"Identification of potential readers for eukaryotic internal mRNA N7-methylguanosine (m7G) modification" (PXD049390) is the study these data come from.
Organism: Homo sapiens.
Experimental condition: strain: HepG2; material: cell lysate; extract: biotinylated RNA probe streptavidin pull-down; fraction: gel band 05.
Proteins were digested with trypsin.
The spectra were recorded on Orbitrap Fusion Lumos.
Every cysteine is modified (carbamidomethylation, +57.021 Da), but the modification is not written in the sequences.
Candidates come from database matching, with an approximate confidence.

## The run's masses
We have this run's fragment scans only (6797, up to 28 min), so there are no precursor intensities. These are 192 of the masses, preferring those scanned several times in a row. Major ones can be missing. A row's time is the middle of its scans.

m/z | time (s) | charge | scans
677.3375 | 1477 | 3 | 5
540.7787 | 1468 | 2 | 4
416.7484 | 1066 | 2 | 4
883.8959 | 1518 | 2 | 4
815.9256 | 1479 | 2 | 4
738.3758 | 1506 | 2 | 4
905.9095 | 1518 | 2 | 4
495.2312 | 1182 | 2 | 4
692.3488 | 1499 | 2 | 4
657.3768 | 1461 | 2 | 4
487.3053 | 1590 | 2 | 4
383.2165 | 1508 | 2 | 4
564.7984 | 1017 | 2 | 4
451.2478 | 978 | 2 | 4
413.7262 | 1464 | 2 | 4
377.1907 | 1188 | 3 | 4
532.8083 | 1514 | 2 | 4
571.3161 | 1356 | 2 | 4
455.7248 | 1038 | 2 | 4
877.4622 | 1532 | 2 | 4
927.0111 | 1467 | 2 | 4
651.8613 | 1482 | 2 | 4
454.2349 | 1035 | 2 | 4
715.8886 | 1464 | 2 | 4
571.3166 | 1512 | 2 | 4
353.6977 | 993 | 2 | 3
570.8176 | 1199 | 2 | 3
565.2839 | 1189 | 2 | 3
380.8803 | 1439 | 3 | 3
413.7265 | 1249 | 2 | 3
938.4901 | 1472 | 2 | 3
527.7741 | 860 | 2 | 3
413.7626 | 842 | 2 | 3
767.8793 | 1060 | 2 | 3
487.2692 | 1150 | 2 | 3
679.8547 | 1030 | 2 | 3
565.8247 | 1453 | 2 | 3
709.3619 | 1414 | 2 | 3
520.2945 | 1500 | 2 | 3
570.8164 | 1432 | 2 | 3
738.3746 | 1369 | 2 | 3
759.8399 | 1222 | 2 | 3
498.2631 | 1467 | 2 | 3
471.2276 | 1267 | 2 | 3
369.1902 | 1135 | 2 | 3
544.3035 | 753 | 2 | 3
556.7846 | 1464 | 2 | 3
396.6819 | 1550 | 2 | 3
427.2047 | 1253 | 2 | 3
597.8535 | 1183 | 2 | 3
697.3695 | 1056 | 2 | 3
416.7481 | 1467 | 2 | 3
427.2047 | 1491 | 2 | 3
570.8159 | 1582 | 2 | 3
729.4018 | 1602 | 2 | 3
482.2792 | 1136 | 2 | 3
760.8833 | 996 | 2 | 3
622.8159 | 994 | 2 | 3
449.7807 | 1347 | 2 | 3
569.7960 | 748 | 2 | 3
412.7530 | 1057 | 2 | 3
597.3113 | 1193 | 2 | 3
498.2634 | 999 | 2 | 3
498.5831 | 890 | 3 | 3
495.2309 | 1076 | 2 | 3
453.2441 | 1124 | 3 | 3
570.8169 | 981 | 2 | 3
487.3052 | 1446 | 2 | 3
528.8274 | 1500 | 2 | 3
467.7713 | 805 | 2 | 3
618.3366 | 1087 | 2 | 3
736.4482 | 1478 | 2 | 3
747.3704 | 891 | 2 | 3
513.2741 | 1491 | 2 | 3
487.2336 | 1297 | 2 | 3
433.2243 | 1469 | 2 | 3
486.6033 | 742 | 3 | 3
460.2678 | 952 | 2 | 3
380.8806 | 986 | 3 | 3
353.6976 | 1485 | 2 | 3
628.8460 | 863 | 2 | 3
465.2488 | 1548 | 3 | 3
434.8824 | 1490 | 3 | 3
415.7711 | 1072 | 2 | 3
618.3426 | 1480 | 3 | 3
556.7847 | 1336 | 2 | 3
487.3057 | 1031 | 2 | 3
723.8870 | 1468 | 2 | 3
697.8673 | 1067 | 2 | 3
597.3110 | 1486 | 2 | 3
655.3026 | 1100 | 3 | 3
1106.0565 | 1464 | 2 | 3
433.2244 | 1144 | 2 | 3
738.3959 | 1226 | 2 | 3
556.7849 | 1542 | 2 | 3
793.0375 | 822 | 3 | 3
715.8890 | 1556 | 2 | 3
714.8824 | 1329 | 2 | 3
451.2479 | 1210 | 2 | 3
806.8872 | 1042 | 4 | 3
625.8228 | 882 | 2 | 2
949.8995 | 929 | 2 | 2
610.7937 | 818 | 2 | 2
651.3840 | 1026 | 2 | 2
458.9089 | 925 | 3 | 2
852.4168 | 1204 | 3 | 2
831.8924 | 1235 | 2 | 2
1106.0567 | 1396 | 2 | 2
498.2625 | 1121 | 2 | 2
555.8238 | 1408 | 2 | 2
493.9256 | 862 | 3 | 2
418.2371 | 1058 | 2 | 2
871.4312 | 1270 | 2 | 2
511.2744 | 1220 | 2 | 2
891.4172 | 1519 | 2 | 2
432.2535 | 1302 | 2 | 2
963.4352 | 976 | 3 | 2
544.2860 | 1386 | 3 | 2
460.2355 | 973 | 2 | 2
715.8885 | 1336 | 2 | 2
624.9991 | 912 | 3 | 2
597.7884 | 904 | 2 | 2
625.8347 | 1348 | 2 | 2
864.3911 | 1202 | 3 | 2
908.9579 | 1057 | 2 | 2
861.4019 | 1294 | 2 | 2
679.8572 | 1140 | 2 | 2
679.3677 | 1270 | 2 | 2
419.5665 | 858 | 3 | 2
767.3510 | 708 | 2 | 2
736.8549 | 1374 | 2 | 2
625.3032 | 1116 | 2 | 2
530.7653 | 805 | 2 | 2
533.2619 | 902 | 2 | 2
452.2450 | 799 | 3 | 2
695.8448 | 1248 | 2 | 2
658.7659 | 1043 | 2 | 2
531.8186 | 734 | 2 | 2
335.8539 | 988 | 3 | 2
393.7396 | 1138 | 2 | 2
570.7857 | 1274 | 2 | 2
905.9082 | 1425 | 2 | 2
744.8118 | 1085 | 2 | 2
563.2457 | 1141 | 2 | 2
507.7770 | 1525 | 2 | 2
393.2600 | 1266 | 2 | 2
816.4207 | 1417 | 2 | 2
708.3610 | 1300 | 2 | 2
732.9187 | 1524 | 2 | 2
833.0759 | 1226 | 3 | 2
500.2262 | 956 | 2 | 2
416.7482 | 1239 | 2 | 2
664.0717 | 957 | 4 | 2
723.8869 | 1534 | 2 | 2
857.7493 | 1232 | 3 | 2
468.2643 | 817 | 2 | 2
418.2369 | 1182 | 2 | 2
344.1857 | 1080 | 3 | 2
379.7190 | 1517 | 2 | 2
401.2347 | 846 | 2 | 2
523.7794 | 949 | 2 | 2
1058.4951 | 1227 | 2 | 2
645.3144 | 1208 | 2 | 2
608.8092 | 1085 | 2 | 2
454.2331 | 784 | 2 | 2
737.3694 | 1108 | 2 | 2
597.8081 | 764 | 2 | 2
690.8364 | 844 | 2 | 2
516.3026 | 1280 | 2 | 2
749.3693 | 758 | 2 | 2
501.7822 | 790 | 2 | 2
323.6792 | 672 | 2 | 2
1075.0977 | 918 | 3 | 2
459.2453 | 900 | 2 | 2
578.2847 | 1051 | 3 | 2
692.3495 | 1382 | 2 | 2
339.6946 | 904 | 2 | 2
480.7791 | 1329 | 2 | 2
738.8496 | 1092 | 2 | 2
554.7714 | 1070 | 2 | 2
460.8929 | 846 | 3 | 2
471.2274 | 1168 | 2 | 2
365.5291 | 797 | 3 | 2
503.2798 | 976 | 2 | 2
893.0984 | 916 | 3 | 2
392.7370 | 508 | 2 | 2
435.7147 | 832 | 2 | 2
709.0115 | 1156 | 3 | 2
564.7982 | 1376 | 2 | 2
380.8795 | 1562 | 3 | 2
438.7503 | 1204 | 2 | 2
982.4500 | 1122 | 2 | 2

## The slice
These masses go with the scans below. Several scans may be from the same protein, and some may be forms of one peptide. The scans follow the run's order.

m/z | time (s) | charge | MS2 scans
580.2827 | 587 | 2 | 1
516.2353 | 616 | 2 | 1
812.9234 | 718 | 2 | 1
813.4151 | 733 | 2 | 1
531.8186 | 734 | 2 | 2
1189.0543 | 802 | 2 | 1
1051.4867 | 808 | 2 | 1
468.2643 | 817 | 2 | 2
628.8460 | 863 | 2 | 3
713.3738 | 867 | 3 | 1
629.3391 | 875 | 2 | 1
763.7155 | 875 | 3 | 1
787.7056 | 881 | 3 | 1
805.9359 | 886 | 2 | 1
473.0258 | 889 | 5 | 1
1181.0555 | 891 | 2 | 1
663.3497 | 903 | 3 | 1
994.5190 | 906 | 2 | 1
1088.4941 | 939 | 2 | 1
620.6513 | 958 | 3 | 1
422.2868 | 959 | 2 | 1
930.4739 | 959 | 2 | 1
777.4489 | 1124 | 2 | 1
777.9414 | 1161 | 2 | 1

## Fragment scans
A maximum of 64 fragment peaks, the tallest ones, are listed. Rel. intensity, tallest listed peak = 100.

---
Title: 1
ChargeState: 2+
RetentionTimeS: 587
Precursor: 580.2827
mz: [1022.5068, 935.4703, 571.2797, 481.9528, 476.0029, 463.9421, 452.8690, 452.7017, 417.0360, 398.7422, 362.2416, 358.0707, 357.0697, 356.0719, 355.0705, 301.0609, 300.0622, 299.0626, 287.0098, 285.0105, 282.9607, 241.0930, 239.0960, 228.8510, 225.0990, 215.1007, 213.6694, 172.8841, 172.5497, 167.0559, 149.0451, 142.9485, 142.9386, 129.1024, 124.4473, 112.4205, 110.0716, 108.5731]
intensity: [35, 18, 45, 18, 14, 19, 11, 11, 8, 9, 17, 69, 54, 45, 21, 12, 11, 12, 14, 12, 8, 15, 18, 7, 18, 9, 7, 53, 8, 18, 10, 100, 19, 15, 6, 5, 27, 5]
Interpreted peaks:
110.0716 → imm. H
129.1024 → y1-H2O
225.0990 → b2
362.2416 → y3
571.2797 → precursor-H2O²⁺
935.4703 → y8
1022.5068 → y9
Proposed peptide: HSEVETDSKK (probable)
Protein: Cell growth-regulating nucleolar protein (LYAR, Q9NX58)

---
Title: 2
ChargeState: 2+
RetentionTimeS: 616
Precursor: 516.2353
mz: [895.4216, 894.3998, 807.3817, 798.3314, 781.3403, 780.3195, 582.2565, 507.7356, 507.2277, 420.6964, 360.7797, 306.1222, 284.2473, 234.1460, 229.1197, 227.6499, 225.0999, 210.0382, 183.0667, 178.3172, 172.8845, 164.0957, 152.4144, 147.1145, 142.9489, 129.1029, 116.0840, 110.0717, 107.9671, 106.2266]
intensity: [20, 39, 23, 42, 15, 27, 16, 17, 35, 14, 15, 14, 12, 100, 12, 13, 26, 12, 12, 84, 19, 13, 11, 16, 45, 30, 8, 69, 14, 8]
Compared with scan 1, this peptide measures about 128.09 Da lighter. The peaks in common include that scan's b2. Shifted by that mass: that scan's y3 to 234.1460 (y2 here), y8 to 807.3817 (y7 here), y9 to 894.3998 (y8 here).
Interpreted peaks:
110.0717 → imm. H
129.1029 → y1-H2O
147.1145 → y1
225.0999 → b2
229.1197 → int EV
234.1460 → y2
507.2277 → precursor-H2O²⁺
582.2565 → b5
780.3195 → b7-H2O
798.3314 → b7
807.3817 → y7
894.3998 → y8
Proposed peptide: HSEVETDSK (secure)
Protein: Cell growth-regulating nucleolar protein (LYAR, Q9NX58)

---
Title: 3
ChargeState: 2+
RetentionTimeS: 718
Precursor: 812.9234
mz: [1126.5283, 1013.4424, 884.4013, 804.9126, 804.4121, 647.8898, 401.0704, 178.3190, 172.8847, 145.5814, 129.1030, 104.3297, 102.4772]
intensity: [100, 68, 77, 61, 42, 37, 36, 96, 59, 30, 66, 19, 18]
Interpreted peaks:
804.4121 → precursor-NH3²⁺
804.9126 → precursor-NH3²⁺ iso1
884.4013 → y7
1013.4424 → y8
1126.5283 → y9
Proposed peptide: KELKLENHQENSR (probable)
Protein: Cell growth-regulating nucleolar protein (LYAR, Q9NX58)

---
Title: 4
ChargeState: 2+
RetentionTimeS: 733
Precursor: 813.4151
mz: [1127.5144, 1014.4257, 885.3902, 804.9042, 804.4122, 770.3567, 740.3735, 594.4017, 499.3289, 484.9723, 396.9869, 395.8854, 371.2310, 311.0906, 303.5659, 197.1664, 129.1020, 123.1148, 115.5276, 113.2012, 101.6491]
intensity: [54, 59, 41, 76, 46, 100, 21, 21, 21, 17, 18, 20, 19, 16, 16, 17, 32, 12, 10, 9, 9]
Against scan 3, this peptide measures about 0.98 Da heavier. Shifted by that mass: that scan's y7 to 885.3902, y8 to 1014.4257, y9 to 1127.5144.
Interpreted peaks:
371.2310 → b3
499.3289 → b4
594.4017 → b5-H2O
740.3735 → y12-H2O²⁺
770.3567 → y6
804.4122 → precursor-H2O²⁺
804.9042 → precursor-NH3²⁺
885.3902 → y7
1014.4257 → y8
1127.5144 → y9
Proposed peptide: KELKLEN(deam)HQENSR (probable)
Protein: Cell growth-regulating nucleolar protein (LYAR, Q9NX58)

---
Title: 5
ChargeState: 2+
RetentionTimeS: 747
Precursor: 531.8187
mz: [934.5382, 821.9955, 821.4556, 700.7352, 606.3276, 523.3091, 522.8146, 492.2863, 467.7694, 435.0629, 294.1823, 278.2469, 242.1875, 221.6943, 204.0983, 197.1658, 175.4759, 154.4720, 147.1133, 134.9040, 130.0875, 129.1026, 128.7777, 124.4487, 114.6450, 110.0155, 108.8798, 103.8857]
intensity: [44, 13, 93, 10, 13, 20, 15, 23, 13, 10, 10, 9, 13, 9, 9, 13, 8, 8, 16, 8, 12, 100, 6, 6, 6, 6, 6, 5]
Interpreted peaks:
129.1026 → y1-H2O
130.0875 → y1-NH3
147.1133 → y1
242.1875 → b2
294.1823 → y2
467.7694 → y8²⁺
492.2863 → y4
522.8146 → precursor-H2O²⁺
523.3091 → precursor-NH3²⁺
606.3276 → y5
821.4556 → y7
934.5382 → y8
Proposed peptide: KISKNPTFK (secure)
Protein: Cell growth-regulating nucleolar protein (LYAR, Q9NX58)

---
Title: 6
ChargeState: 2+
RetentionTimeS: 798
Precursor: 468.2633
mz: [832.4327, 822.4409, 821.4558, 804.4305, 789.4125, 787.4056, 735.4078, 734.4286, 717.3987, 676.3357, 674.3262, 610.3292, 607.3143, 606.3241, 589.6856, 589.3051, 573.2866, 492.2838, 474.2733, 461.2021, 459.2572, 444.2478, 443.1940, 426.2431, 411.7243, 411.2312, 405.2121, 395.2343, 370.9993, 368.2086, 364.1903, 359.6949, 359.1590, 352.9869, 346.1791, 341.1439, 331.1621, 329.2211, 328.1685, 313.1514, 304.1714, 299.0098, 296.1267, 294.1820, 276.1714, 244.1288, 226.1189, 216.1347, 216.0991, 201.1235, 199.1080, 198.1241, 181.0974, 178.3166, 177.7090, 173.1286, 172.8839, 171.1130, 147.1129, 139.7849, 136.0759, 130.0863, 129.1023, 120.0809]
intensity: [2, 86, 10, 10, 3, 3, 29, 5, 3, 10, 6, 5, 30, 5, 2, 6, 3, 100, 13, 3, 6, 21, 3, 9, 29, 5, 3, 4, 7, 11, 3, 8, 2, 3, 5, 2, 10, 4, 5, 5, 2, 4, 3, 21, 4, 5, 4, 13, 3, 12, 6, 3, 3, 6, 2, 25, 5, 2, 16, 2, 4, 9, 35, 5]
Relative to scan 5, this peptide measures about 127.11 Da lighter. The peaks in common include that scan's y1, y2 and y4.
Interpreted peaks:
120.0809 → imm. F
129.1023 → y1-H2O
130.0863 → y1-NH3
147.1129 → y1
171.1130 → int PT-CO
173.1286 → a2
181.0974 → int PT-H2O
198.1241 → int SK-H2O
199.1080 → int PT
201.1235 → b2
216.1347 → int SK
244.1288 → int KN(deam)
276.1714 → y2-H2O
294.1820 → y2
313.1514 → int SKN(deam)-H2O
328.1685 → int PTF-H2O
329.2211 → b3
331.1621 → int SKN(deam)
346.1791 → int PTF
359.6949 → y6-NH3²⁺
368.2086 → y6²⁺
395.2343 → y3
411.7243 → y7²⁺
426.2431 → b4-H2O
444.2478 → b4
459.2572 → precursor-H2O²⁺
461.2021 → int N(deam)PTF
474.2733 → y4-H2O
492.2838 → y4
589.3051 → y5-H2O
607.3143 → y5
717.3987 → y6-H2O
735.4078 → y6
789.4125 → b7
804.4305 → y7-H2O
822.4409 → y7
Proposed peptide: ISKN(deam)PTFK (secure)
Protein: Cell growth-regulating nucleolar protein (LYAR, Q9NX58)

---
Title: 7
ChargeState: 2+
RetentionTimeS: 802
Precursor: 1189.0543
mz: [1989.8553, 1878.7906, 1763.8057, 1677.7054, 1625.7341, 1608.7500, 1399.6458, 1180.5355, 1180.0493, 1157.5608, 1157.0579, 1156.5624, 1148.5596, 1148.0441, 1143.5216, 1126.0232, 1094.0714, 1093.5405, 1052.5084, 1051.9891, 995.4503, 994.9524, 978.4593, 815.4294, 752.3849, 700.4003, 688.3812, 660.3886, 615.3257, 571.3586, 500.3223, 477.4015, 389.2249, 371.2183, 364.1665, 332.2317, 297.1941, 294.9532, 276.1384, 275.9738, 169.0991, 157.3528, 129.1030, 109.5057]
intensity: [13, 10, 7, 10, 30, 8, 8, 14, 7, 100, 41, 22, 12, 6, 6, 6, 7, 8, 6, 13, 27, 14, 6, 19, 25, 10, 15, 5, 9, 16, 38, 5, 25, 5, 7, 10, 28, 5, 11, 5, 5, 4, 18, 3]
Interpreted peaks:
129.1030 → y1-H2O
169.0991 → int AP
276.1384 → b2
297.1941 → int PAK
332.2317 → y3
364.1665 → int PEH
371.2183 → b3-H2O
389.2249 → b3
500.3223 → y5
571.3586 → y6
615.3257 → b5
688.3812 → b6-CH4SO
700.4003 → y7
752.3849 → b6
815.4294 → y8
978.4593 → b8
994.9524 → y19²⁺
995.4503 → y19²⁺ iso1
1156.5624 → y11
1157.0579 → precursor-CH4SO²⁺
1157.5608 → b11-CH4SO
1180.0493 → precursor-H2O²⁺
1180.5355 → precursor-NH3²⁺
1399.6458 → y14
1625.7341 → y16
1677.7054 → b15
Proposed peptide: M(ox)KLPEHPEGGEPEDDEAPAKGK (secure)
Protein: Cell growth-regulating nucleolar protein (LYAR, Q9NX58)

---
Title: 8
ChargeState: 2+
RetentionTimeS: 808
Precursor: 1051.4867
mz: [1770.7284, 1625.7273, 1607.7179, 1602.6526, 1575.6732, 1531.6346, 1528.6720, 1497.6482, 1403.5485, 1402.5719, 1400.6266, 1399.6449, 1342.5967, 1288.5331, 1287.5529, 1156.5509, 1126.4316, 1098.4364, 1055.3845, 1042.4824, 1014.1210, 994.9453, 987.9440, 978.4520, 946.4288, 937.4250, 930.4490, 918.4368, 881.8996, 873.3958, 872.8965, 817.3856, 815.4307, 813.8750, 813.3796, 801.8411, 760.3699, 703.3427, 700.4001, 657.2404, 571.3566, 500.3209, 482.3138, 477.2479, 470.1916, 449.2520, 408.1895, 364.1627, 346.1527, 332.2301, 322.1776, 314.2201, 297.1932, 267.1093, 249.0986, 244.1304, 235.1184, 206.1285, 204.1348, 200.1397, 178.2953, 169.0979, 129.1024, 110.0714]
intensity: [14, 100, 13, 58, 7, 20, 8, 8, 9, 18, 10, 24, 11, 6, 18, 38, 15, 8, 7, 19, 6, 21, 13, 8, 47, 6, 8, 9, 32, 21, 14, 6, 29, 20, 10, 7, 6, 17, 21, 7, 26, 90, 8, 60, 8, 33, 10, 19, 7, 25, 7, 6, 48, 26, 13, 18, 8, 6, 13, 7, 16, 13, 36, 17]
Relative to scan 7, the neutral mass is about 275.14 Da lighter. Recurring here: scan 7's y5, y6, y7, y8, y11, y14, y16 and y19²⁺. Shifted by that mass: that scan's b6 to 477.2479 (b4 here), b15 to 1402.5719 (b13 here).
Interpreted peaks:
110.0714 → imm. H
129.1024 → y1-H2O
169.0979 → int AP
200.1397 → int AK
204.1348 → y2
235.1184 → int HP
249.0986 → int EH-H2O
267.1093 → int EH
297.1932 → int PAK
314.2201 → y3-H2O
322.1776 → b3-H2O
332.2301 → y3
346.1527 → int PEH-H2O
364.1627 → int PEH
449.2520 → a4
470.1916 → int PEGGE
477.2479 → b4
500.3209 → y5
571.3566 → y6
657.2404 → int PEDDEA
700.4001 → y7
703.3427 → b6
760.3699 → b7
801.8411 → b15²⁺
813.3796 → y16²⁺
813.8750 → y16²⁺ iso1
815.4307 → y8
817.3856 → b8
872.8965 → y17-H2O²⁺
873.3958 → y17-NH3²⁺
881.8996 → y17²⁺
918.4368 → a9
930.4490 → y9
937.4250 → y18-H2O²⁺
946.4288 → b9
978.4520 → b19²⁺
994.9453 → y19²⁺
1042.4824 → precursor-H2O²⁺
1156.5509 → y11
1287.5529 → b12
1342.5967 → y13
1399.6449 → y14
1402.5719 → b13
1528.6720 → y15
1531.6346 → b14
1602.6526 → b15
1607.7179 → y16-H2O
1625.7273 → y16
1770.7284 → b17
Proposed peptide: LPEHPEGGEPEDDEAPAKGK (secure)
Protein: Cell growth-regulating nucleolar protein (LYAR, Q9NX58)

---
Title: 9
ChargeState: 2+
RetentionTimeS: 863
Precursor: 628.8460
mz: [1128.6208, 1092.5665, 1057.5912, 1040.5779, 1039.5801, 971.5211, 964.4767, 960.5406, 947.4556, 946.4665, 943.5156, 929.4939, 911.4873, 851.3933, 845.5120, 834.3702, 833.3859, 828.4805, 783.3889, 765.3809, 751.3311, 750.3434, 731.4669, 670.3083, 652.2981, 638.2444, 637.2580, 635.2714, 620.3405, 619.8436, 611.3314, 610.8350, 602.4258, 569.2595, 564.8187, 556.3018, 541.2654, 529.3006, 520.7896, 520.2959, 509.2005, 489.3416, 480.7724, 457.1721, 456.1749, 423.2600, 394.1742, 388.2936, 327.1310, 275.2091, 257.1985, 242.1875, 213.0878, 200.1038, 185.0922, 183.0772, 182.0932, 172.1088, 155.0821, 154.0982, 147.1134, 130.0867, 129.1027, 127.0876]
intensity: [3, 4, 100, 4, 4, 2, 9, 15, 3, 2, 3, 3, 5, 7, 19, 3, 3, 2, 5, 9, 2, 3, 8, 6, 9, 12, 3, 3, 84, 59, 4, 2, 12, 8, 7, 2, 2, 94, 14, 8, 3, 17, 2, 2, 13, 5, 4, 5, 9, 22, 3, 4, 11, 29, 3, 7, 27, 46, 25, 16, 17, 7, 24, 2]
Interpreted peaks:
129.1027 → y1-H2O
130.0867 → y1-NH3
147.1134 → y1
172.1088 → a2
182.0932 → b2-H2O
183.0772 → b2-NH3
185.0922 → int PD-CO
200.1038 → b2
213.0878 → int PD
242.1875 → int IK
257.1985 → y2-H2O
275.2091 → y2
327.1310 → int PDN
388.2936 → y3
394.1742 → b4-H2O
423.2600 → y7²⁺
456.1749 → int PDNE
480.7724 → y8²⁺
489.3416 → y4
509.2005 → b5-NH3
520.2959 → y9-H2O²⁺
520.7896 → y9-NH3²⁺
529.3006 → y9²⁺
556.3018 → y10-NH3²⁺
564.8187 → y10²⁺
569.2595 → int PDNEI
602.4258 → y5
619.8436 → precursor-H2O²⁺
620.3405 → precursor-NH3²⁺
637.2580 → b6-H2O
638.2444 → b6-NH3
670.3083 → int PDNEIT
731.4669 → y6
750.3434 → b7-H2O
751.3311 → b7-NH3
828.4805 → y7-NH3
845.5120 → y7
851.3933 → b8-H2O
943.5156 → y8-NH3
960.5406 → y8
964.4767 → b9-H2O
1039.5801 → y9-H2O
1040.5779 → y9-H2O iso1
1057.5912 → y9
1092.5665 → b10-H2O
1128.6208 → y10
Proposed peptide: QAPDNEITIKK (secure)
Protein: Cell growth-regulating nucleolar protein (LYAR, Q9NX58)

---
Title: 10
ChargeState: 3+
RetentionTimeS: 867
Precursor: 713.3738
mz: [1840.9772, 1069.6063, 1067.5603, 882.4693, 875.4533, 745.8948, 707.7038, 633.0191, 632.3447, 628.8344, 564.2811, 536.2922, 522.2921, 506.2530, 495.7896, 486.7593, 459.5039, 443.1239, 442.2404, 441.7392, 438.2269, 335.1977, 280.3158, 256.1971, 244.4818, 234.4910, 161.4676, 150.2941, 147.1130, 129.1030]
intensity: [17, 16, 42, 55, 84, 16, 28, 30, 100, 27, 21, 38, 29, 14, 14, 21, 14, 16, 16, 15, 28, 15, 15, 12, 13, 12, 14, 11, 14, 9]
Interpreted peaks:
129.1030 → y1-H2O
147.1130 → y1
335.1977 → y3
438.2269 → b7²⁺
441.7392 → y8²⁺
442.2404 → y8²⁺ iso1
486.7593 → b8²⁺
536.2922 → b9²⁺
628.8344 → b11²⁺
632.3447 → y12²⁺
707.7038 → precursor-NH3³⁺
745.8948 → b13²⁺
875.4533 → b7
882.4693 → y8
1067.5603 → y10
Proposed peptide: QDQRPLHPVANPHAEISTK (probable)
Protein: Cell growth-regulating nucleolar protein (LYAR, Q9NX58)

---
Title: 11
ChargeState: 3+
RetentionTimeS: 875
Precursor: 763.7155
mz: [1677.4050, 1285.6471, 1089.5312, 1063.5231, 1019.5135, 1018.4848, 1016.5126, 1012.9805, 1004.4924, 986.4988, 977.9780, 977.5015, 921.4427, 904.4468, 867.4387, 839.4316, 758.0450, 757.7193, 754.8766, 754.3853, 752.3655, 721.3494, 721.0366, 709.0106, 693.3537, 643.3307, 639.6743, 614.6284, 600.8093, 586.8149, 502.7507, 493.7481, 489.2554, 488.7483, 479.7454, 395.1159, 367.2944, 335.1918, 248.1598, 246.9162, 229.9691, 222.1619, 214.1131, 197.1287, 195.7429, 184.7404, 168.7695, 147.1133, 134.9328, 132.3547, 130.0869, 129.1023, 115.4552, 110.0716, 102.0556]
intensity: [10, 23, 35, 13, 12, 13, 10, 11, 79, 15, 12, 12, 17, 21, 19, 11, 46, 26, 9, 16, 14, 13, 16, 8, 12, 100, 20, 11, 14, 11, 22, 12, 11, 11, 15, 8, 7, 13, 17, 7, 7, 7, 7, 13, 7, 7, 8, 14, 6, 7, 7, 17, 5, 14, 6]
Interpreted peaks:
102.0556 → a1
110.0716 → imm. H
129.1023 → y1-H2O
130.0869 → y1-NH3
147.1133 → y1
197.1287 → int PV
248.1598 → y2
335.1918 → y3
493.7481 → b8-H2O²⁺
502.7507 → b8²⁺
600.8093 → b10²⁺
639.6743 → y17³⁺
643.3307 → y12²⁺
693.3537 → b12²⁺
757.7193 → precursor-H2O³⁺
758.0450 → precursor-NH3³⁺
839.4316 → a7
867.4387 → b7
904.4468 → y8
921.4427 → b16²⁺
977.9780 → b17²⁺
986.4988 → b8-H2O
1004.4924 → b8
1012.9805 → b18-NH3²⁺
1016.5126 → y18²⁺
1018.4848 → y9
1063.5231 → b19-NH3²⁺
1089.5312 → y10
1285.6471 → y12
Proposed peptide: EQDQRPLHPVANPHAEISTK and a sodium ion in place of a proton (+21.982 Da), position not fixed by the fragments (probable)
Protein: Cell growth-regulating nucleolar protein (LYAR, Q9NX58)

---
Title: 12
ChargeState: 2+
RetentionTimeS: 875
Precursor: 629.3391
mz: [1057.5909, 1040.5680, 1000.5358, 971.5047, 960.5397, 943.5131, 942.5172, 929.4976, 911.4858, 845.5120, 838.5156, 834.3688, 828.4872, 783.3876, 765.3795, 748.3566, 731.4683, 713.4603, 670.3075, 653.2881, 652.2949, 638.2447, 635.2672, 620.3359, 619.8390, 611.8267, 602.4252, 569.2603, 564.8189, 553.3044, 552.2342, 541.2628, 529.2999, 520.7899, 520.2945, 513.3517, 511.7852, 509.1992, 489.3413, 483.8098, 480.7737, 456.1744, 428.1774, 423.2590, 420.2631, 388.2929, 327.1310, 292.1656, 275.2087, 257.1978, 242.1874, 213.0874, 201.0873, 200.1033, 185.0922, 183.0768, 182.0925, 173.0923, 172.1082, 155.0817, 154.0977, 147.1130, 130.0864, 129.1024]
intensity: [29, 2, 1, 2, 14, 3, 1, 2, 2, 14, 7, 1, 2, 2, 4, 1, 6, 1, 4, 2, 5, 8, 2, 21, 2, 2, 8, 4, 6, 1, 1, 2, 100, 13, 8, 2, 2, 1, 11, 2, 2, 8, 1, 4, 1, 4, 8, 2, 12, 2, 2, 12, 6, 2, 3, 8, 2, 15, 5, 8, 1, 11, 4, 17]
Compared with scan 9, the neutral mass is about 0.99 Da heavier. Recurring here: that scan's y6, y7, y7²⁺, y8, y8²⁺, y9, y9²⁺ and y10²⁺. Moved by the same mass: that scan's b2 to 201.0873.
Interpreted peaks:
129.1024 → y1-H2O
130.0864 → y1-NH3
147.1130 → y1
173.0923 → a2
183.0768 → b2-H2O
185.0922 → int PD-CO
201.0873 → b2
213.0874 → int PD
242.1874 → int IK
257.1978 → y2-H2O
275.2087 → y2
327.1310 → int PDN
388.2929 → y3
423.2590 → y7²⁺
456.1744 → int PDNE
480.7737 → y8²⁺
489.3413 → y4
509.1992 → b5-H2O
520.2945 → y9-H2O²⁺
520.7899 → y9-NH3²⁺
529.2999 → y9²⁺
564.8189 → y10²⁺
569.2603 → int PDNEI
602.4252 → y5
620.3359 → precursor-H2O²⁺
638.2447 → b6-H2O
670.3075 → int PDNEIT
713.4603 → y6-H2O
731.4683 → y6
828.4872 → y7-NH3
845.5120 → y7
943.5131 → y8-NH3
960.5397 → y8
1040.5680 → y9-NH3
1057.5909 → y9
Proposed peptide: Q(deam)APDNEITIKK (secure)
Protein: Cell growth-regulating nucleolar protein (LYAR, Q9NX58)

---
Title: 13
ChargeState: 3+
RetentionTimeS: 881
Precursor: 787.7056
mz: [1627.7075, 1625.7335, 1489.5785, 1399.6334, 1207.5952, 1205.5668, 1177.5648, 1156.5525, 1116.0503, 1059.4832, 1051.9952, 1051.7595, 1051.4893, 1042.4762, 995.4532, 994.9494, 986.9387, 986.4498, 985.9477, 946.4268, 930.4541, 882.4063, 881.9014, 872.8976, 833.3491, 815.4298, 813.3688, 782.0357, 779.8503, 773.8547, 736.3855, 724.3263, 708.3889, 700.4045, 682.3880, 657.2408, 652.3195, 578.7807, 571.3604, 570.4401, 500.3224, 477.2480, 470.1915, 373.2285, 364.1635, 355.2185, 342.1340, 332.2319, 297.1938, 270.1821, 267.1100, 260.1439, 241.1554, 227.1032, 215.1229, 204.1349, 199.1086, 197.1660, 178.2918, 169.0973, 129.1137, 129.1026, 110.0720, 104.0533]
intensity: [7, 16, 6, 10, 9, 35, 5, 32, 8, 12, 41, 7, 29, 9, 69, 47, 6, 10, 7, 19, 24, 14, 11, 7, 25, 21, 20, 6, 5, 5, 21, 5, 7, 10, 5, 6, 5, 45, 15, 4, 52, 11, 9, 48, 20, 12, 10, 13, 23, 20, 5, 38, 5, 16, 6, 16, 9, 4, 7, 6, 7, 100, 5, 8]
Against scan 7, the neutral mass is about 16.00 Da lighter. Recurring here: scan 7's y5, y6, y7, y8, y11, y14, y16 and y19²⁺. Moved by the same mass: scan 7's b2 to 260.1439, b3 to 373.2285, b6 to 736.3855.
Interpreted peaks:
104.0533 → imm. M
110.0720 → imm. H
129.1026 → y1-H2O
169.0973 → int AP
199.1086 → int PE-CO
204.1349 → y2
227.1032 → int PE
260.1439 → b2
267.1100 → int EH
297.1938 → int PAK
332.2319 → y3
342.1340 → int PED
355.2185 → b3-H2O
364.1635 → int PEH
373.2285 → b3
470.1915 → int PEGGE
477.2480 → int LPEH
500.3224 → y5
571.3604 → y6
578.7807 → y11²⁺
657.2408 → int PEDDEA
682.3880 → y7-H2O
700.4045 → y7
708.3889 → a6
736.3855 → b6
773.8547 → b14²⁺
782.0357 → precursor-NH3³⁺
813.3688 → y16²⁺
815.4298 → y8
872.8976 → y17-H2O²⁺
881.9014 → y17²⁺
882.4063 → y17²⁺ iso1
930.4541 → y9
946.4268 → y18²⁺
985.9477 → y19-H2O²⁺
986.4498 → y19-H2O²⁺ iso1
994.9494 → y19²⁺
995.4532 → y19²⁺ iso1
1042.4762 → y10-NH3
1051.4893 → y20²⁺
1051.9952 → y20²⁺ iso1
1156.5525 → y11
1177.5648 → a11
1205.5668 → b11
1399.6334 → y14
1625.7335 → y16
Proposed peptide: MKLPEHPEGGEPEDDEAPAKGK (secure)
Protein: Cell growth-regulating nucleolar protein (LYAR, Q9NX58)

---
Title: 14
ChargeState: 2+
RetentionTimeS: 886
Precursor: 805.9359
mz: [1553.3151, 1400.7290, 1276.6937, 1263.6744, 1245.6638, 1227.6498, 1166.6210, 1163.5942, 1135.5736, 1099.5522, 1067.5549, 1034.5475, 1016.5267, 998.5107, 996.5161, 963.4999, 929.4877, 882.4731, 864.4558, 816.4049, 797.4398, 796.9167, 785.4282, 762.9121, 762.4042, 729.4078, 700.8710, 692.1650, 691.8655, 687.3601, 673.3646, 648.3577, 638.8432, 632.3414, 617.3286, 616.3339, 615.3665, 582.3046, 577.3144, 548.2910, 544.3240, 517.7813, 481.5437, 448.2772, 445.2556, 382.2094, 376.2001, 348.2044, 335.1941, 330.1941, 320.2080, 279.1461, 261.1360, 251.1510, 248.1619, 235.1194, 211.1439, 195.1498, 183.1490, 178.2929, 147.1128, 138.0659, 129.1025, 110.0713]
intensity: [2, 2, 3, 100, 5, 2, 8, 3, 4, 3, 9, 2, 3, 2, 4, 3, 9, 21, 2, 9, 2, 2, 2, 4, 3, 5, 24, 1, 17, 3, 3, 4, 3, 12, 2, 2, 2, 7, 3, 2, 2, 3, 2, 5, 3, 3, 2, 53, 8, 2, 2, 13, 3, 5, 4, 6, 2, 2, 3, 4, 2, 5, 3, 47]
Relative to scan 10, this peptide measures about 527.24 Da lighter. Shared peaks include that scan's y1, y3, y8, y10 and y12²⁺. Moved by the same mass: scan 10's b7 to 348.2044 (b3 here).
Interpreted peaks:
110.0713 → imm. H
129.1025 → y1-H2O
147.1128 → y1
183.1490 → a2
211.1439 → b2
235.1194 → int HP
248.1619 → y2
251.1510 → int LH
320.2080 → a3
330.1941 → b3-H2O
335.1941 → y3
348.2044 → b3
382.2094 → int PVAN
445.2556 → b4
448.2772 → y4
517.7813 → b10²⁺
544.3240 → b5
577.3144 → y5
582.3046 → b11²⁺
615.3665 → b6
632.3414 → y12²⁺
638.8432 → b12²⁺
648.3577 → y6
673.3646 → b13-H2O²⁺
691.8655 → y13-H2O²⁺
700.8710 → y13²⁺
729.4078 → b7
785.4282 → y7
864.4558 → y8-H2O
882.4731 → y8
996.5161 → y9
1034.5475 → b10
1067.5549 → y10
1163.5942 → b11
1166.6210 → y11
1245.6638 → y12-H2O
1263.6744 → y12
1276.6937 → b12
1400.7290 → y13
Proposed peptide: PLHPVANPHAEISTK (secure)
Protein: Cell growth-regulating nucleolar protein (LYAR, Q9NX58)

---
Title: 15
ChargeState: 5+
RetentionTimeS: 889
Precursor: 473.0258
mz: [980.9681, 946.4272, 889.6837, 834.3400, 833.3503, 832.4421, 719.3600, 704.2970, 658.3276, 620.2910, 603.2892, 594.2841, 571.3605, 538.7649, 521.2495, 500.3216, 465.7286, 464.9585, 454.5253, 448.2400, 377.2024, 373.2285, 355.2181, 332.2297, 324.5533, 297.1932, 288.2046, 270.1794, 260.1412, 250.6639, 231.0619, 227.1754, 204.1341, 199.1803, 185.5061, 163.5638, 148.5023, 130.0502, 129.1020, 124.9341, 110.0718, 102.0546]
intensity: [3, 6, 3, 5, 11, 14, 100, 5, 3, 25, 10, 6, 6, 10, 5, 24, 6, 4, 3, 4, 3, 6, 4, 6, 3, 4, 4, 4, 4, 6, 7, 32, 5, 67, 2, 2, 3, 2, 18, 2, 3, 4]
The same neutral mass as scan 13, at another charge and at about the same time. Shared peaks include scan 13's b2, b3, y2, y3, y5, y6 and y18²⁺.
Interpreted peaks:
102.0546 → imm. E
110.0718 → imm. H
129.1020 → y1-H2O
204.1341 → y2
231.0619 → int DD
250.6639 → y5²⁺
260.1412 → b2
297.1932 → int PAK
332.2297 → y3
355.2181 → b3-H2O
373.2285 → b3
465.7286 → y9²⁺
500.3216 → y5
521.2495 → y10-H2O²⁺
538.7649 → b10²⁺
571.3605 → y6
594.2841 → b11-H2O²⁺
603.2892 → b11²⁺
719.3600 → b6-NH3
946.4272 → y18²⁺
Proposed peptide: MKLPEHPEGGEPEDDEAPAKGK (probable)
Protein: Cell growth-regulating nucleolar protein (LYAR, Q9NX58)
Another precursor seems to contribute: IIVGDATEK, charge 2, m/z 473.27; its peaks: b2 227.1754, y3 377.2024, y4 448.2400, y6 620.2910, y8 832.4421

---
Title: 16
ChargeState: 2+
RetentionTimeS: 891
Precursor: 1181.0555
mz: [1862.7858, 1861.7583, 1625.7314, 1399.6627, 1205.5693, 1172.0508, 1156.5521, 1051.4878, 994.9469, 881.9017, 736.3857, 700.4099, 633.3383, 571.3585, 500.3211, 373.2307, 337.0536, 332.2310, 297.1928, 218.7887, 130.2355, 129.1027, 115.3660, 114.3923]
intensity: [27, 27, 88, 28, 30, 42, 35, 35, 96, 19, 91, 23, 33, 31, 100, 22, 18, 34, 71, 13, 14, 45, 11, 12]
The same neutral mass as scan 13, in a different charge state and at about the same time. Shared peaks include that scan's y5, y6, y7, y11, y16, y17²⁺, y19²⁺ and y20²⁺.
Interpreted peaks:
129.1027 → y1-H2O
297.1928 → int PAK
332.2310 → y3
373.2307 → b3
500.3211 → y5
571.3585 → y6
700.4099 → y7
736.3857 → b6
881.9017 → y17²⁺
994.9469 → y19²⁺
1051.4878 → y20²⁺
1156.5521 → y11
1172.0508 → precursor-H2O²⁺
1205.5693 → b11
1625.7314 → y16
Proposed peptide: MKLPEHPEGGEPEDDEAPAKGK (probable)
Protein: Cell growth-regulating nucleolar protein (LYAR, Q9NX58)

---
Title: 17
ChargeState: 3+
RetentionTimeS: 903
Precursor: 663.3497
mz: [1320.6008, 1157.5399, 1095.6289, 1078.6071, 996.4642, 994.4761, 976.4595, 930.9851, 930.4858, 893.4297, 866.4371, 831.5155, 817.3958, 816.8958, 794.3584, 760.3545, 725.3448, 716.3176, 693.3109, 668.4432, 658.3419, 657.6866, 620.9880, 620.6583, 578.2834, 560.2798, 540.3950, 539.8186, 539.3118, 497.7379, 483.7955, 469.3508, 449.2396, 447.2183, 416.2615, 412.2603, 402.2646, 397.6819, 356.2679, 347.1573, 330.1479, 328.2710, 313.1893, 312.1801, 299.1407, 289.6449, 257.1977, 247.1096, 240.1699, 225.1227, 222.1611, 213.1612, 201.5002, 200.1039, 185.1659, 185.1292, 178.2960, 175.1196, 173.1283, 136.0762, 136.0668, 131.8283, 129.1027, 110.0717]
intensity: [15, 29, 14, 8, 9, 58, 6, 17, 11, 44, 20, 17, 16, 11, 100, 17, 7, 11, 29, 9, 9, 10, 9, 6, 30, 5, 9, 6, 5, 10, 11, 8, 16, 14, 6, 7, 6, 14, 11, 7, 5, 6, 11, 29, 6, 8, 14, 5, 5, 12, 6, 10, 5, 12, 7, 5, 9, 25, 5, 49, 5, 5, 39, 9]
Interpreted peaks:
110.0717 → imm. H
129.1027 → b2²⁺
136.0762 → imm. Y
175.1196 → y1
185.1292 → int LA
185.1659 → int VL-CO
200.1039 → int AQ
213.1612 → int VL
225.1227 → y3²⁺
240.1699 → b2-NH3
257.1977 → b2
289.6449 → y4²⁺
312.1801 → y2
313.1893 → int LAQ
328.2710 → a3
347.1573 → y5²⁺
356.2679 → b3
397.6819 → y6²⁺
412.2603 → int VLAQ
416.2615 → b7²⁺
447.2183 → y7²⁺
449.2396 → y3
469.3508 → b4
497.7379 → y8²⁺
539.3118 → b9-H2O²⁺
539.8186 → b9-H2O²⁺ iso1
540.3950 → b5
560.2798 → y4-H2O
578.2834 → y4
620.6583 → y15³⁺
620.9880 → y15³⁺ iso1
657.6866 → precursor-NH3³⁺
668.4432 → b6
693.3109 → y5
716.3176 → y11-NH3²⁺
760.3545 → y12²⁺
794.3584 → y6
816.8958 → y13²⁺
817.3958 → y13²⁺ iso1
831.5155 → b7
866.4371 → y14²⁺
893.4297 → y7
930.4858 → y15²⁺
930.9851 → y15²⁺ iso1
976.4595 → y8-H2O
994.4761 → y8
1078.6071 → b9-NH3
1095.6289 → b9
1157.5399 → y9
1320.6008 → y10
Proposed peptide: KKVLAQYYTVTDEHHR (secure)
Protein: Cell growth-regulating nucleolar protein (LYAR, Q9NX58)

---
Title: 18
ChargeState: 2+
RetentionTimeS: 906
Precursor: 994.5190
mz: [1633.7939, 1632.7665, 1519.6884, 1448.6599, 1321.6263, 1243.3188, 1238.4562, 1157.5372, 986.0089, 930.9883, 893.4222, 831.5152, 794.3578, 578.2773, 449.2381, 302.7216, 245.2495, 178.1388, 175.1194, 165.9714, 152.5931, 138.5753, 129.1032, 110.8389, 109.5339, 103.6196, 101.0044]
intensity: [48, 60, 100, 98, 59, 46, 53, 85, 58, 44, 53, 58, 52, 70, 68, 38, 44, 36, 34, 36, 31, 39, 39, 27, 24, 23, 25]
The same neutral mass as scan 17, at another charge and at about the same time. Shared peaks include that scan's b7, y1, y3, y4, y6, y7 and y9.
Interpreted peaks:
175.1194 → y1
449.2381 → y3
578.2773 → y4
794.3578 → y6
831.5152 → b7
893.4222 → y7
986.0089 → precursor-NH3²⁺
1157.5372 → y9
1448.6599 → y11
1519.6884 → y12
1632.7665 → y13
Proposed peptide: KKVLAQYYTVTDEHHR (secure)
Protein: Cell growth-regulating nucleolar protein (LYAR, Q9NX58)

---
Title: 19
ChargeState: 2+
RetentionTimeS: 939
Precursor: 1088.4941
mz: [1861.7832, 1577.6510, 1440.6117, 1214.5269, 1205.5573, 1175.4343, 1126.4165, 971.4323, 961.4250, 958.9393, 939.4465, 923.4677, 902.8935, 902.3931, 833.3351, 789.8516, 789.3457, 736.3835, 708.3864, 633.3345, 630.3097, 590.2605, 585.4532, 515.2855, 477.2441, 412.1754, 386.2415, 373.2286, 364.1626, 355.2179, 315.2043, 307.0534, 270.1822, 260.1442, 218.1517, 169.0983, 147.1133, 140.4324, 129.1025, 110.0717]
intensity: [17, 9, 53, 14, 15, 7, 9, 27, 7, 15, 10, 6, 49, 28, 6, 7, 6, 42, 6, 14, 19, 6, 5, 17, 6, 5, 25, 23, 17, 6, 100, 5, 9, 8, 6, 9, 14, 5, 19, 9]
Compared with scan 15, the neutral mass is about 185.12 Da lighter. Shared peaks include scan 15's b2 and b3. Moved by the same mass: scan 15's y3 to 147.1133 (y1 here), y5 to 315.2043 (y3 here), y6 to 386.2415 (y4 here).
Interpreted peaks:
110.0717 → imm. H
129.1025 → y1-H2O
147.1133 → y1
169.0983 → int AP
218.1517 → y2
260.1442 → b2
315.2043 → y3
355.2179 → b3-H2O
364.1626 → int PEH
373.2286 → b3
386.2415 → y4
477.2441 → int LPEH
515.2855 → y5
590.2605 → int PEHPE
630.3097 → y6
708.3864 → a6
736.3835 → b6
789.3457 → y15²⁺
789.8516 → y15²⁺ iso1
902.3931 → y17²⁺
902.8935 → y17²⁺ iso1
958.9393 → y18²⁺
971.4323 → y9
1205.5573 → b11
1214.5269 → y12
1440.6117 → y14
1577.6510 → y15
1861.7832 → b17
Proposed peptide: MKLPEHPEGGEPEDDEAPAK (secure)
Protein: Cell growth-regulating nucleolar protein (LYAR, Q9NX58)

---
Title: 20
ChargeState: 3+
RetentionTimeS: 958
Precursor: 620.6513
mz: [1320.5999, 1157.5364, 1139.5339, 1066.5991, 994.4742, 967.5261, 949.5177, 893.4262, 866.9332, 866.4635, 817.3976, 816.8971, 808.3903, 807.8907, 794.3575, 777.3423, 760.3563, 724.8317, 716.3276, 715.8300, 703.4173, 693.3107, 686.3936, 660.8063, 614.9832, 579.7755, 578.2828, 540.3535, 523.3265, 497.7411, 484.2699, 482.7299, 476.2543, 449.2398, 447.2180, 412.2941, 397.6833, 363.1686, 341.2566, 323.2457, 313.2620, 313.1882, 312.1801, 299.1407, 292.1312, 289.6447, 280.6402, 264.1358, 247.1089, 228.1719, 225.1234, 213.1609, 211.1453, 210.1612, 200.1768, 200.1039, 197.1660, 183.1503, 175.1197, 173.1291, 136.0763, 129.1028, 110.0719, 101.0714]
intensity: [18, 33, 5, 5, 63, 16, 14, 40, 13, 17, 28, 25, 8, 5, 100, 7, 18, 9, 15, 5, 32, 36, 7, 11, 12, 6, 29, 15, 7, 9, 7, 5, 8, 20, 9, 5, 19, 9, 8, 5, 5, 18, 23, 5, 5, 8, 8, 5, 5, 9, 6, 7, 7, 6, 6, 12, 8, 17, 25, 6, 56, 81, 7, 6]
Compared with scan 18, this peptide measures about 128.09 Da lighter. The peaks in common include that scan's y1, y3, y4, y6, y7 and y9. Shifted by that mass: scan 18's b7 to 703.4173 (b6 here).
Interpreted peaks:
101.0714 → imm. Q
110.0719 → imm. H
136.0763 → imm. Y
175.1197 → y1
200.1039 → int AQ
200.1768 → a2
210.1612 → b2-H2O
211.1453 → b2-NH3
213.1609 → int VL
225.1234 → y3²⁺
228.1719 → b2
264.1358 → int QY-CO
280.6402 → y4-H2O²⁺
289.6447 → y4²⁺
292.1312 → int QY
312.1801 → y2
313.1882 → int LAQ
313.2620 → a3
323.2457 → b3-H2O
341.2566 → b3
363.1686 → int AQY
397.6833 → y6²⁺
412.2941 → b4
447.2180 → y7²⁺
449.2398 → y3
476.2543 → int LAQY
484.2699 → b8²⁺
497.7411 → y8²⁺
523.3265 → b5-NH3
540.3535 → b5
578.2828 → y4
614.9832 → precursor-NH3³⁺
660.8063 → y10²⁺
686.3936 → b6-NH3
693.3107 → y5
703.4173 → b6
715.8300 → y11-H2O²⁺
716.3276 → y11-NH3²⁺
724.8317 → y11²⁺
760.3563 → y12²⁺
794.3575 → y6
807.8907 → y13-H2O²⁺
808.3903 → y13-NH3²⁺
816.8971 → y13²⁺
817.3976 → y13²⁺ iso1
893.4262 → y7
949.5177 → b8-H2O
967.5261 → b8
994.4742 → y8
1066.5991 → b9
1139.5339 → y9-H2O
1157.5364 → y9
1320.5999 → y10
Proposed peptide: KVLAQYYTVTDEHHR (secure)
Protein: Cell growth-regulating nucleolar protein (LYAR, Q9NX58)

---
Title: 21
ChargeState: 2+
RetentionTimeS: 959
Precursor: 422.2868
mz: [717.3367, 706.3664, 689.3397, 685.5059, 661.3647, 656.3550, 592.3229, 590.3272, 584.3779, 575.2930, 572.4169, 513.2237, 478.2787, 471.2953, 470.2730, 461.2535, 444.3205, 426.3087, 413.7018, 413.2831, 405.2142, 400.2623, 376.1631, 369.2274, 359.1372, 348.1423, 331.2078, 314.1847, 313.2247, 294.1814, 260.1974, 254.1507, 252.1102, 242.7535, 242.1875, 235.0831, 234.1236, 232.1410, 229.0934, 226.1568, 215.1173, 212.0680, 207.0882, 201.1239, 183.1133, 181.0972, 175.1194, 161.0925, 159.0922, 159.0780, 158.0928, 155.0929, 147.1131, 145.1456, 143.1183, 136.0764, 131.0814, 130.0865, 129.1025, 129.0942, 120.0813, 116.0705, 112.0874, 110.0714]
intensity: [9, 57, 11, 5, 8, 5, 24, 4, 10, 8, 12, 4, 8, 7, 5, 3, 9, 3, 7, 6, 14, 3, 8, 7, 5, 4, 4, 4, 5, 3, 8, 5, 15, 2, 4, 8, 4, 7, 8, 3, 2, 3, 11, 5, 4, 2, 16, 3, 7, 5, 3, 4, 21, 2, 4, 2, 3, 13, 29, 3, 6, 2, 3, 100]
Interpreted peaks:
129.1025 → y1-H2O
130.0865 → y1-NH3
131.0814 → a2
147.1131 → y1
159.0780 → b2
242.1875 → y2-H2O
254.1507 → b3-H2O
260.1974 → y2
400.2623 → b4
413.2831 → precursor-H2O²⁺
426.3087 → y4-H2O
444.3205 → y4
471.2953 → b5
572.4169 → y5
584.3779 → b6
685.5059 → y6
Proposed peptide: GTIKAILK (secure)
Protein: Cell growth-regulating nucleolar protein (LYAR, Q9NX58)

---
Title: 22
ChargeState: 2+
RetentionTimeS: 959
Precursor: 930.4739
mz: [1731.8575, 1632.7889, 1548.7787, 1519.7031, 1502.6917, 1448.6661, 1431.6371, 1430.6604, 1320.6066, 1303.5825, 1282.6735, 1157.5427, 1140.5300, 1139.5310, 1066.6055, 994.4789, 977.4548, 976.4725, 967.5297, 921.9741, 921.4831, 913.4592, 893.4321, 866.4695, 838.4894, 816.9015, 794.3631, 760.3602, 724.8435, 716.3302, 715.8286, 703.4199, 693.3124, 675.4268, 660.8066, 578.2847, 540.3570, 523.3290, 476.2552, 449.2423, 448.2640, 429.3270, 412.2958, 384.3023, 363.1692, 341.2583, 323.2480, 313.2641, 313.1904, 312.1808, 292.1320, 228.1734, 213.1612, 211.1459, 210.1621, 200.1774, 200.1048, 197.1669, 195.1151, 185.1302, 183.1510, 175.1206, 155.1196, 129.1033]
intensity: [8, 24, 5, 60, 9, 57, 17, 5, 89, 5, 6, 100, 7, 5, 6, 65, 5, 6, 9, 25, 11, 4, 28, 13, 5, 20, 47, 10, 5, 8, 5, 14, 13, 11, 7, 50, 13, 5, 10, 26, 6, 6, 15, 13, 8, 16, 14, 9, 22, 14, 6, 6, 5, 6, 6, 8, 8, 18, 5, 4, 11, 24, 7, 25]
Same neutral mass as scan 20, at another charge and at about the same time. Shared peaks include that scan's y7, y8, y9, y10, y10²⁺, y11²⁺, y12²⁺ and y13²⁺.
Interpreted peaks:
175.1206 → y1
185.1302 → int LA
200.1048 → int AQ
200.1774 → a2
210.1621 → b2-H2O
211.1459 → b2-NH3
213.1612 → int VL
228.1734 → b2
292.1320 → int QY
312.1808 → y2
313.1904 → int LAQ
313.2641 → a3
323.2480 → b3-H2O
341.2583 → b3
363.1692 → int AQY
384.3023 → a4
412.2958 → b4
449.2423 → y3
476.2552 → int LAQY
523.3290 → b5-NH3
540.3570 → b5
578.2847 → y4
660.8066 → y10²⁺
675.4268 → a6
693.3124 → y5
703.4199 → b6
715.8286 → y11-H2O²⁺
716.3302 → y11-NH3²⁺
724.8435 → y11²⁺
760.3602 → y12²⁺
794.3631 → y6
816.9015 → y13²⁺
893.4321 → y7
921.4831 → precursor-H2O²⁺
921.9741 → precursor-NH3²⁺
967.5297 → b8
976.4725 → y8-H2O
977.4548 → y8-NH3
994.4789 → y8
1066.6055 → b9
1139.5310 → y9-H2O
1140.5300 → y9-NH3
1157.5427 → y9
1282.6735 → b11
1303.5825 → y10-NH3
1320.6066 → y10
1430.6604 → y11-H2O
1431.6371 → y11-NH3
1448.6661 → y11
1502.6917 → y12-NH3
1519.7031 → y12
1548.7787 → b13
1632.7889 → y13
1731.8575 → y14
Proposed peptide: KVLAQYYTVTDEHHR (secure)
Protein: Cell growth-regulating nucleolar protein (LYAR, Q9NX58)

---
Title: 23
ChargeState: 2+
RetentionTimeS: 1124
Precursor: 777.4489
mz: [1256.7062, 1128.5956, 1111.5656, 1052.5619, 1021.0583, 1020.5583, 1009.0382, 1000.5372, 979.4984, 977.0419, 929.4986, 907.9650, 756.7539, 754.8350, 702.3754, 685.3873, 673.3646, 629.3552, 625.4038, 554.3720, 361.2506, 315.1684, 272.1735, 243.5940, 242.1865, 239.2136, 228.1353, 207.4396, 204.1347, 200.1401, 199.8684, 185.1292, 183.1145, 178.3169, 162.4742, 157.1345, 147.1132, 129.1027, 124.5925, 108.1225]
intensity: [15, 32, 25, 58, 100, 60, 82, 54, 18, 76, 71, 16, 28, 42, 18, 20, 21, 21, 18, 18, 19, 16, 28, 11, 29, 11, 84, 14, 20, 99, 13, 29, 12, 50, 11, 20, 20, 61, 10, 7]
Interpreted peaks:
129.1027 → y1-H2O
147.1132 → y1
157.1345 → a2
185.1292 → b2
242.1865 → y2-H2O
361.2506 → y3
554.3720 → b5
625.4038 → b6
685.3873 → y12²⁺
929.4986 → y8
1000.5372 → y9
1111.5656 → y10-NH3
1128.5956 → y10
1256.7062 → y11
Proposed peptide: AILKQAPDNEITIK (secure)
Protein: Cell growth-regulating nucleolar protein (LYAR, Q9NX58)

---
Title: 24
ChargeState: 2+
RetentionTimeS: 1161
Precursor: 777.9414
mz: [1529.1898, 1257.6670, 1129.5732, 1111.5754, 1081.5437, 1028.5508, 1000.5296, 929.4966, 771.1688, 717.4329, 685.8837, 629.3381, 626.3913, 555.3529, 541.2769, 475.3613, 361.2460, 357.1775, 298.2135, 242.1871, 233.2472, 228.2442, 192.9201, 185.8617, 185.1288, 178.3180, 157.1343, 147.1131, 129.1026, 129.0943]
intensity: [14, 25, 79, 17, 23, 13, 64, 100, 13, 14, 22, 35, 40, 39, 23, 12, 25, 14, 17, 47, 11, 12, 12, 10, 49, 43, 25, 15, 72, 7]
Compared with scan 23, the neutral mass is about 0.99 Da heavier. Shared peaks include scan 23's b2, y1, y3, y8 and y9. Shifted by that mass, divided by the ion's charge: scan 23's b5 to 555.3529, b6 to 626.3913, y10 to 1129.5732, y11 to 1257.6670, y12²⁺ to 685.8837.
Interpreted peaks:
129.1026 → y1-H2O
147.1131 → y1
157.1343 → a2
185.1288 → b2
242.1871 → y2-H2O
298.2135 → b3
357.1775 → int NEI
361.2460 → y3
541.2769 → b10²⁺
555.3529 → b5
626.3913 → b6
629.3381 → y11²⁺
685.8837 → y12²⁺
929.4966 → y8
1000.5296 → y9
1081.5437 → b10
1111.5754 → y10-H2O
1129.5732 → y10
1257.6670 → y11
Proposed peptide: AILKQ(deam)APDNEITIK (secure)
Protein: Cell growth-regulating nucleolar protein (LYAR, Q9NX58)

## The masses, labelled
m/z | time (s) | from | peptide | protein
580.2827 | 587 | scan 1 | HSEVETDSKK | LYAR
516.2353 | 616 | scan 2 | HSEVETDSK | LYAR
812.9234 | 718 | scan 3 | KELKLENHQENSR | LYAR
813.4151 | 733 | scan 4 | KELKLEN(deam)HQENSR | LYAR
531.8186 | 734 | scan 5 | KISKNPTFK | LYAR
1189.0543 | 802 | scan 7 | M(ox)KLPEHPEGGEPEDDEAPAKGK | LYAR
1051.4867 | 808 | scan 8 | LPEHPEGGEPEDDEAPAKGK | LYAR
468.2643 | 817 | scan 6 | ISKN(deam)PTFK | LYAR
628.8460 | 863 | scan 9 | QAPDNEITIKK | LYAR
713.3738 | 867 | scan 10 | QDQRPLHPVANPHAEISTK | LYAR
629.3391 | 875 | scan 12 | Q(deam)APDNEITIKK | LYAR
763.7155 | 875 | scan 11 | EQDQRPLHPVANPHAEISTK with a sodium ion in place of a proton (+21.982 Da); the site is not settled | LYAR
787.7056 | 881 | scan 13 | MKLPEHPEGGEPEDDEAPAKGK | LYAR
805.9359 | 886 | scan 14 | PLHPVANPHAEISTK | LYAR
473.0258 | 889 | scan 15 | MKLPEHPEGGEPEDDEAPAKGK | LYAR
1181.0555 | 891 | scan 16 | MKLPEHPEGGEPEDDEAPAKGK | LYAR
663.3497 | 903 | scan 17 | KKVLAQYYTVTDEHHR | LYAR
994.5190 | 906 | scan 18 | KKVLAQYYTVTDEHHR | LYAR
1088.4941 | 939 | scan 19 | MKLPEHPEGGEPEDDEAPAK | LYAR
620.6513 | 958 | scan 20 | KVLAQYYTVTDEHHR | LYAR
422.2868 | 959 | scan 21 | GTIKAILK | LYAR
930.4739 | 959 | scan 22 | KVLAQYYTVTDEHHR | LYAR
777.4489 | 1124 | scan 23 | AILKQAPDNEITIK | LYAR
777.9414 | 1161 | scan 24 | AILKQ(deam)APDNEITIK | LYAR

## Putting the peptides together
- Scans 1, 2, 3, 4, 5, 6, 7, 8, 9, 10, 11, 12, 13, 14, 15, 16, 17, 18, 19, 20, 21, 22, 23 and 24: 16 peptides of Cell growth-regulating nucleolar protein (LYAR, Q9NX58). These scans cover residues 149-168, 204-216, 275-284, 287-308, 313-331, 334-349 and 361-369 of its 379 residues.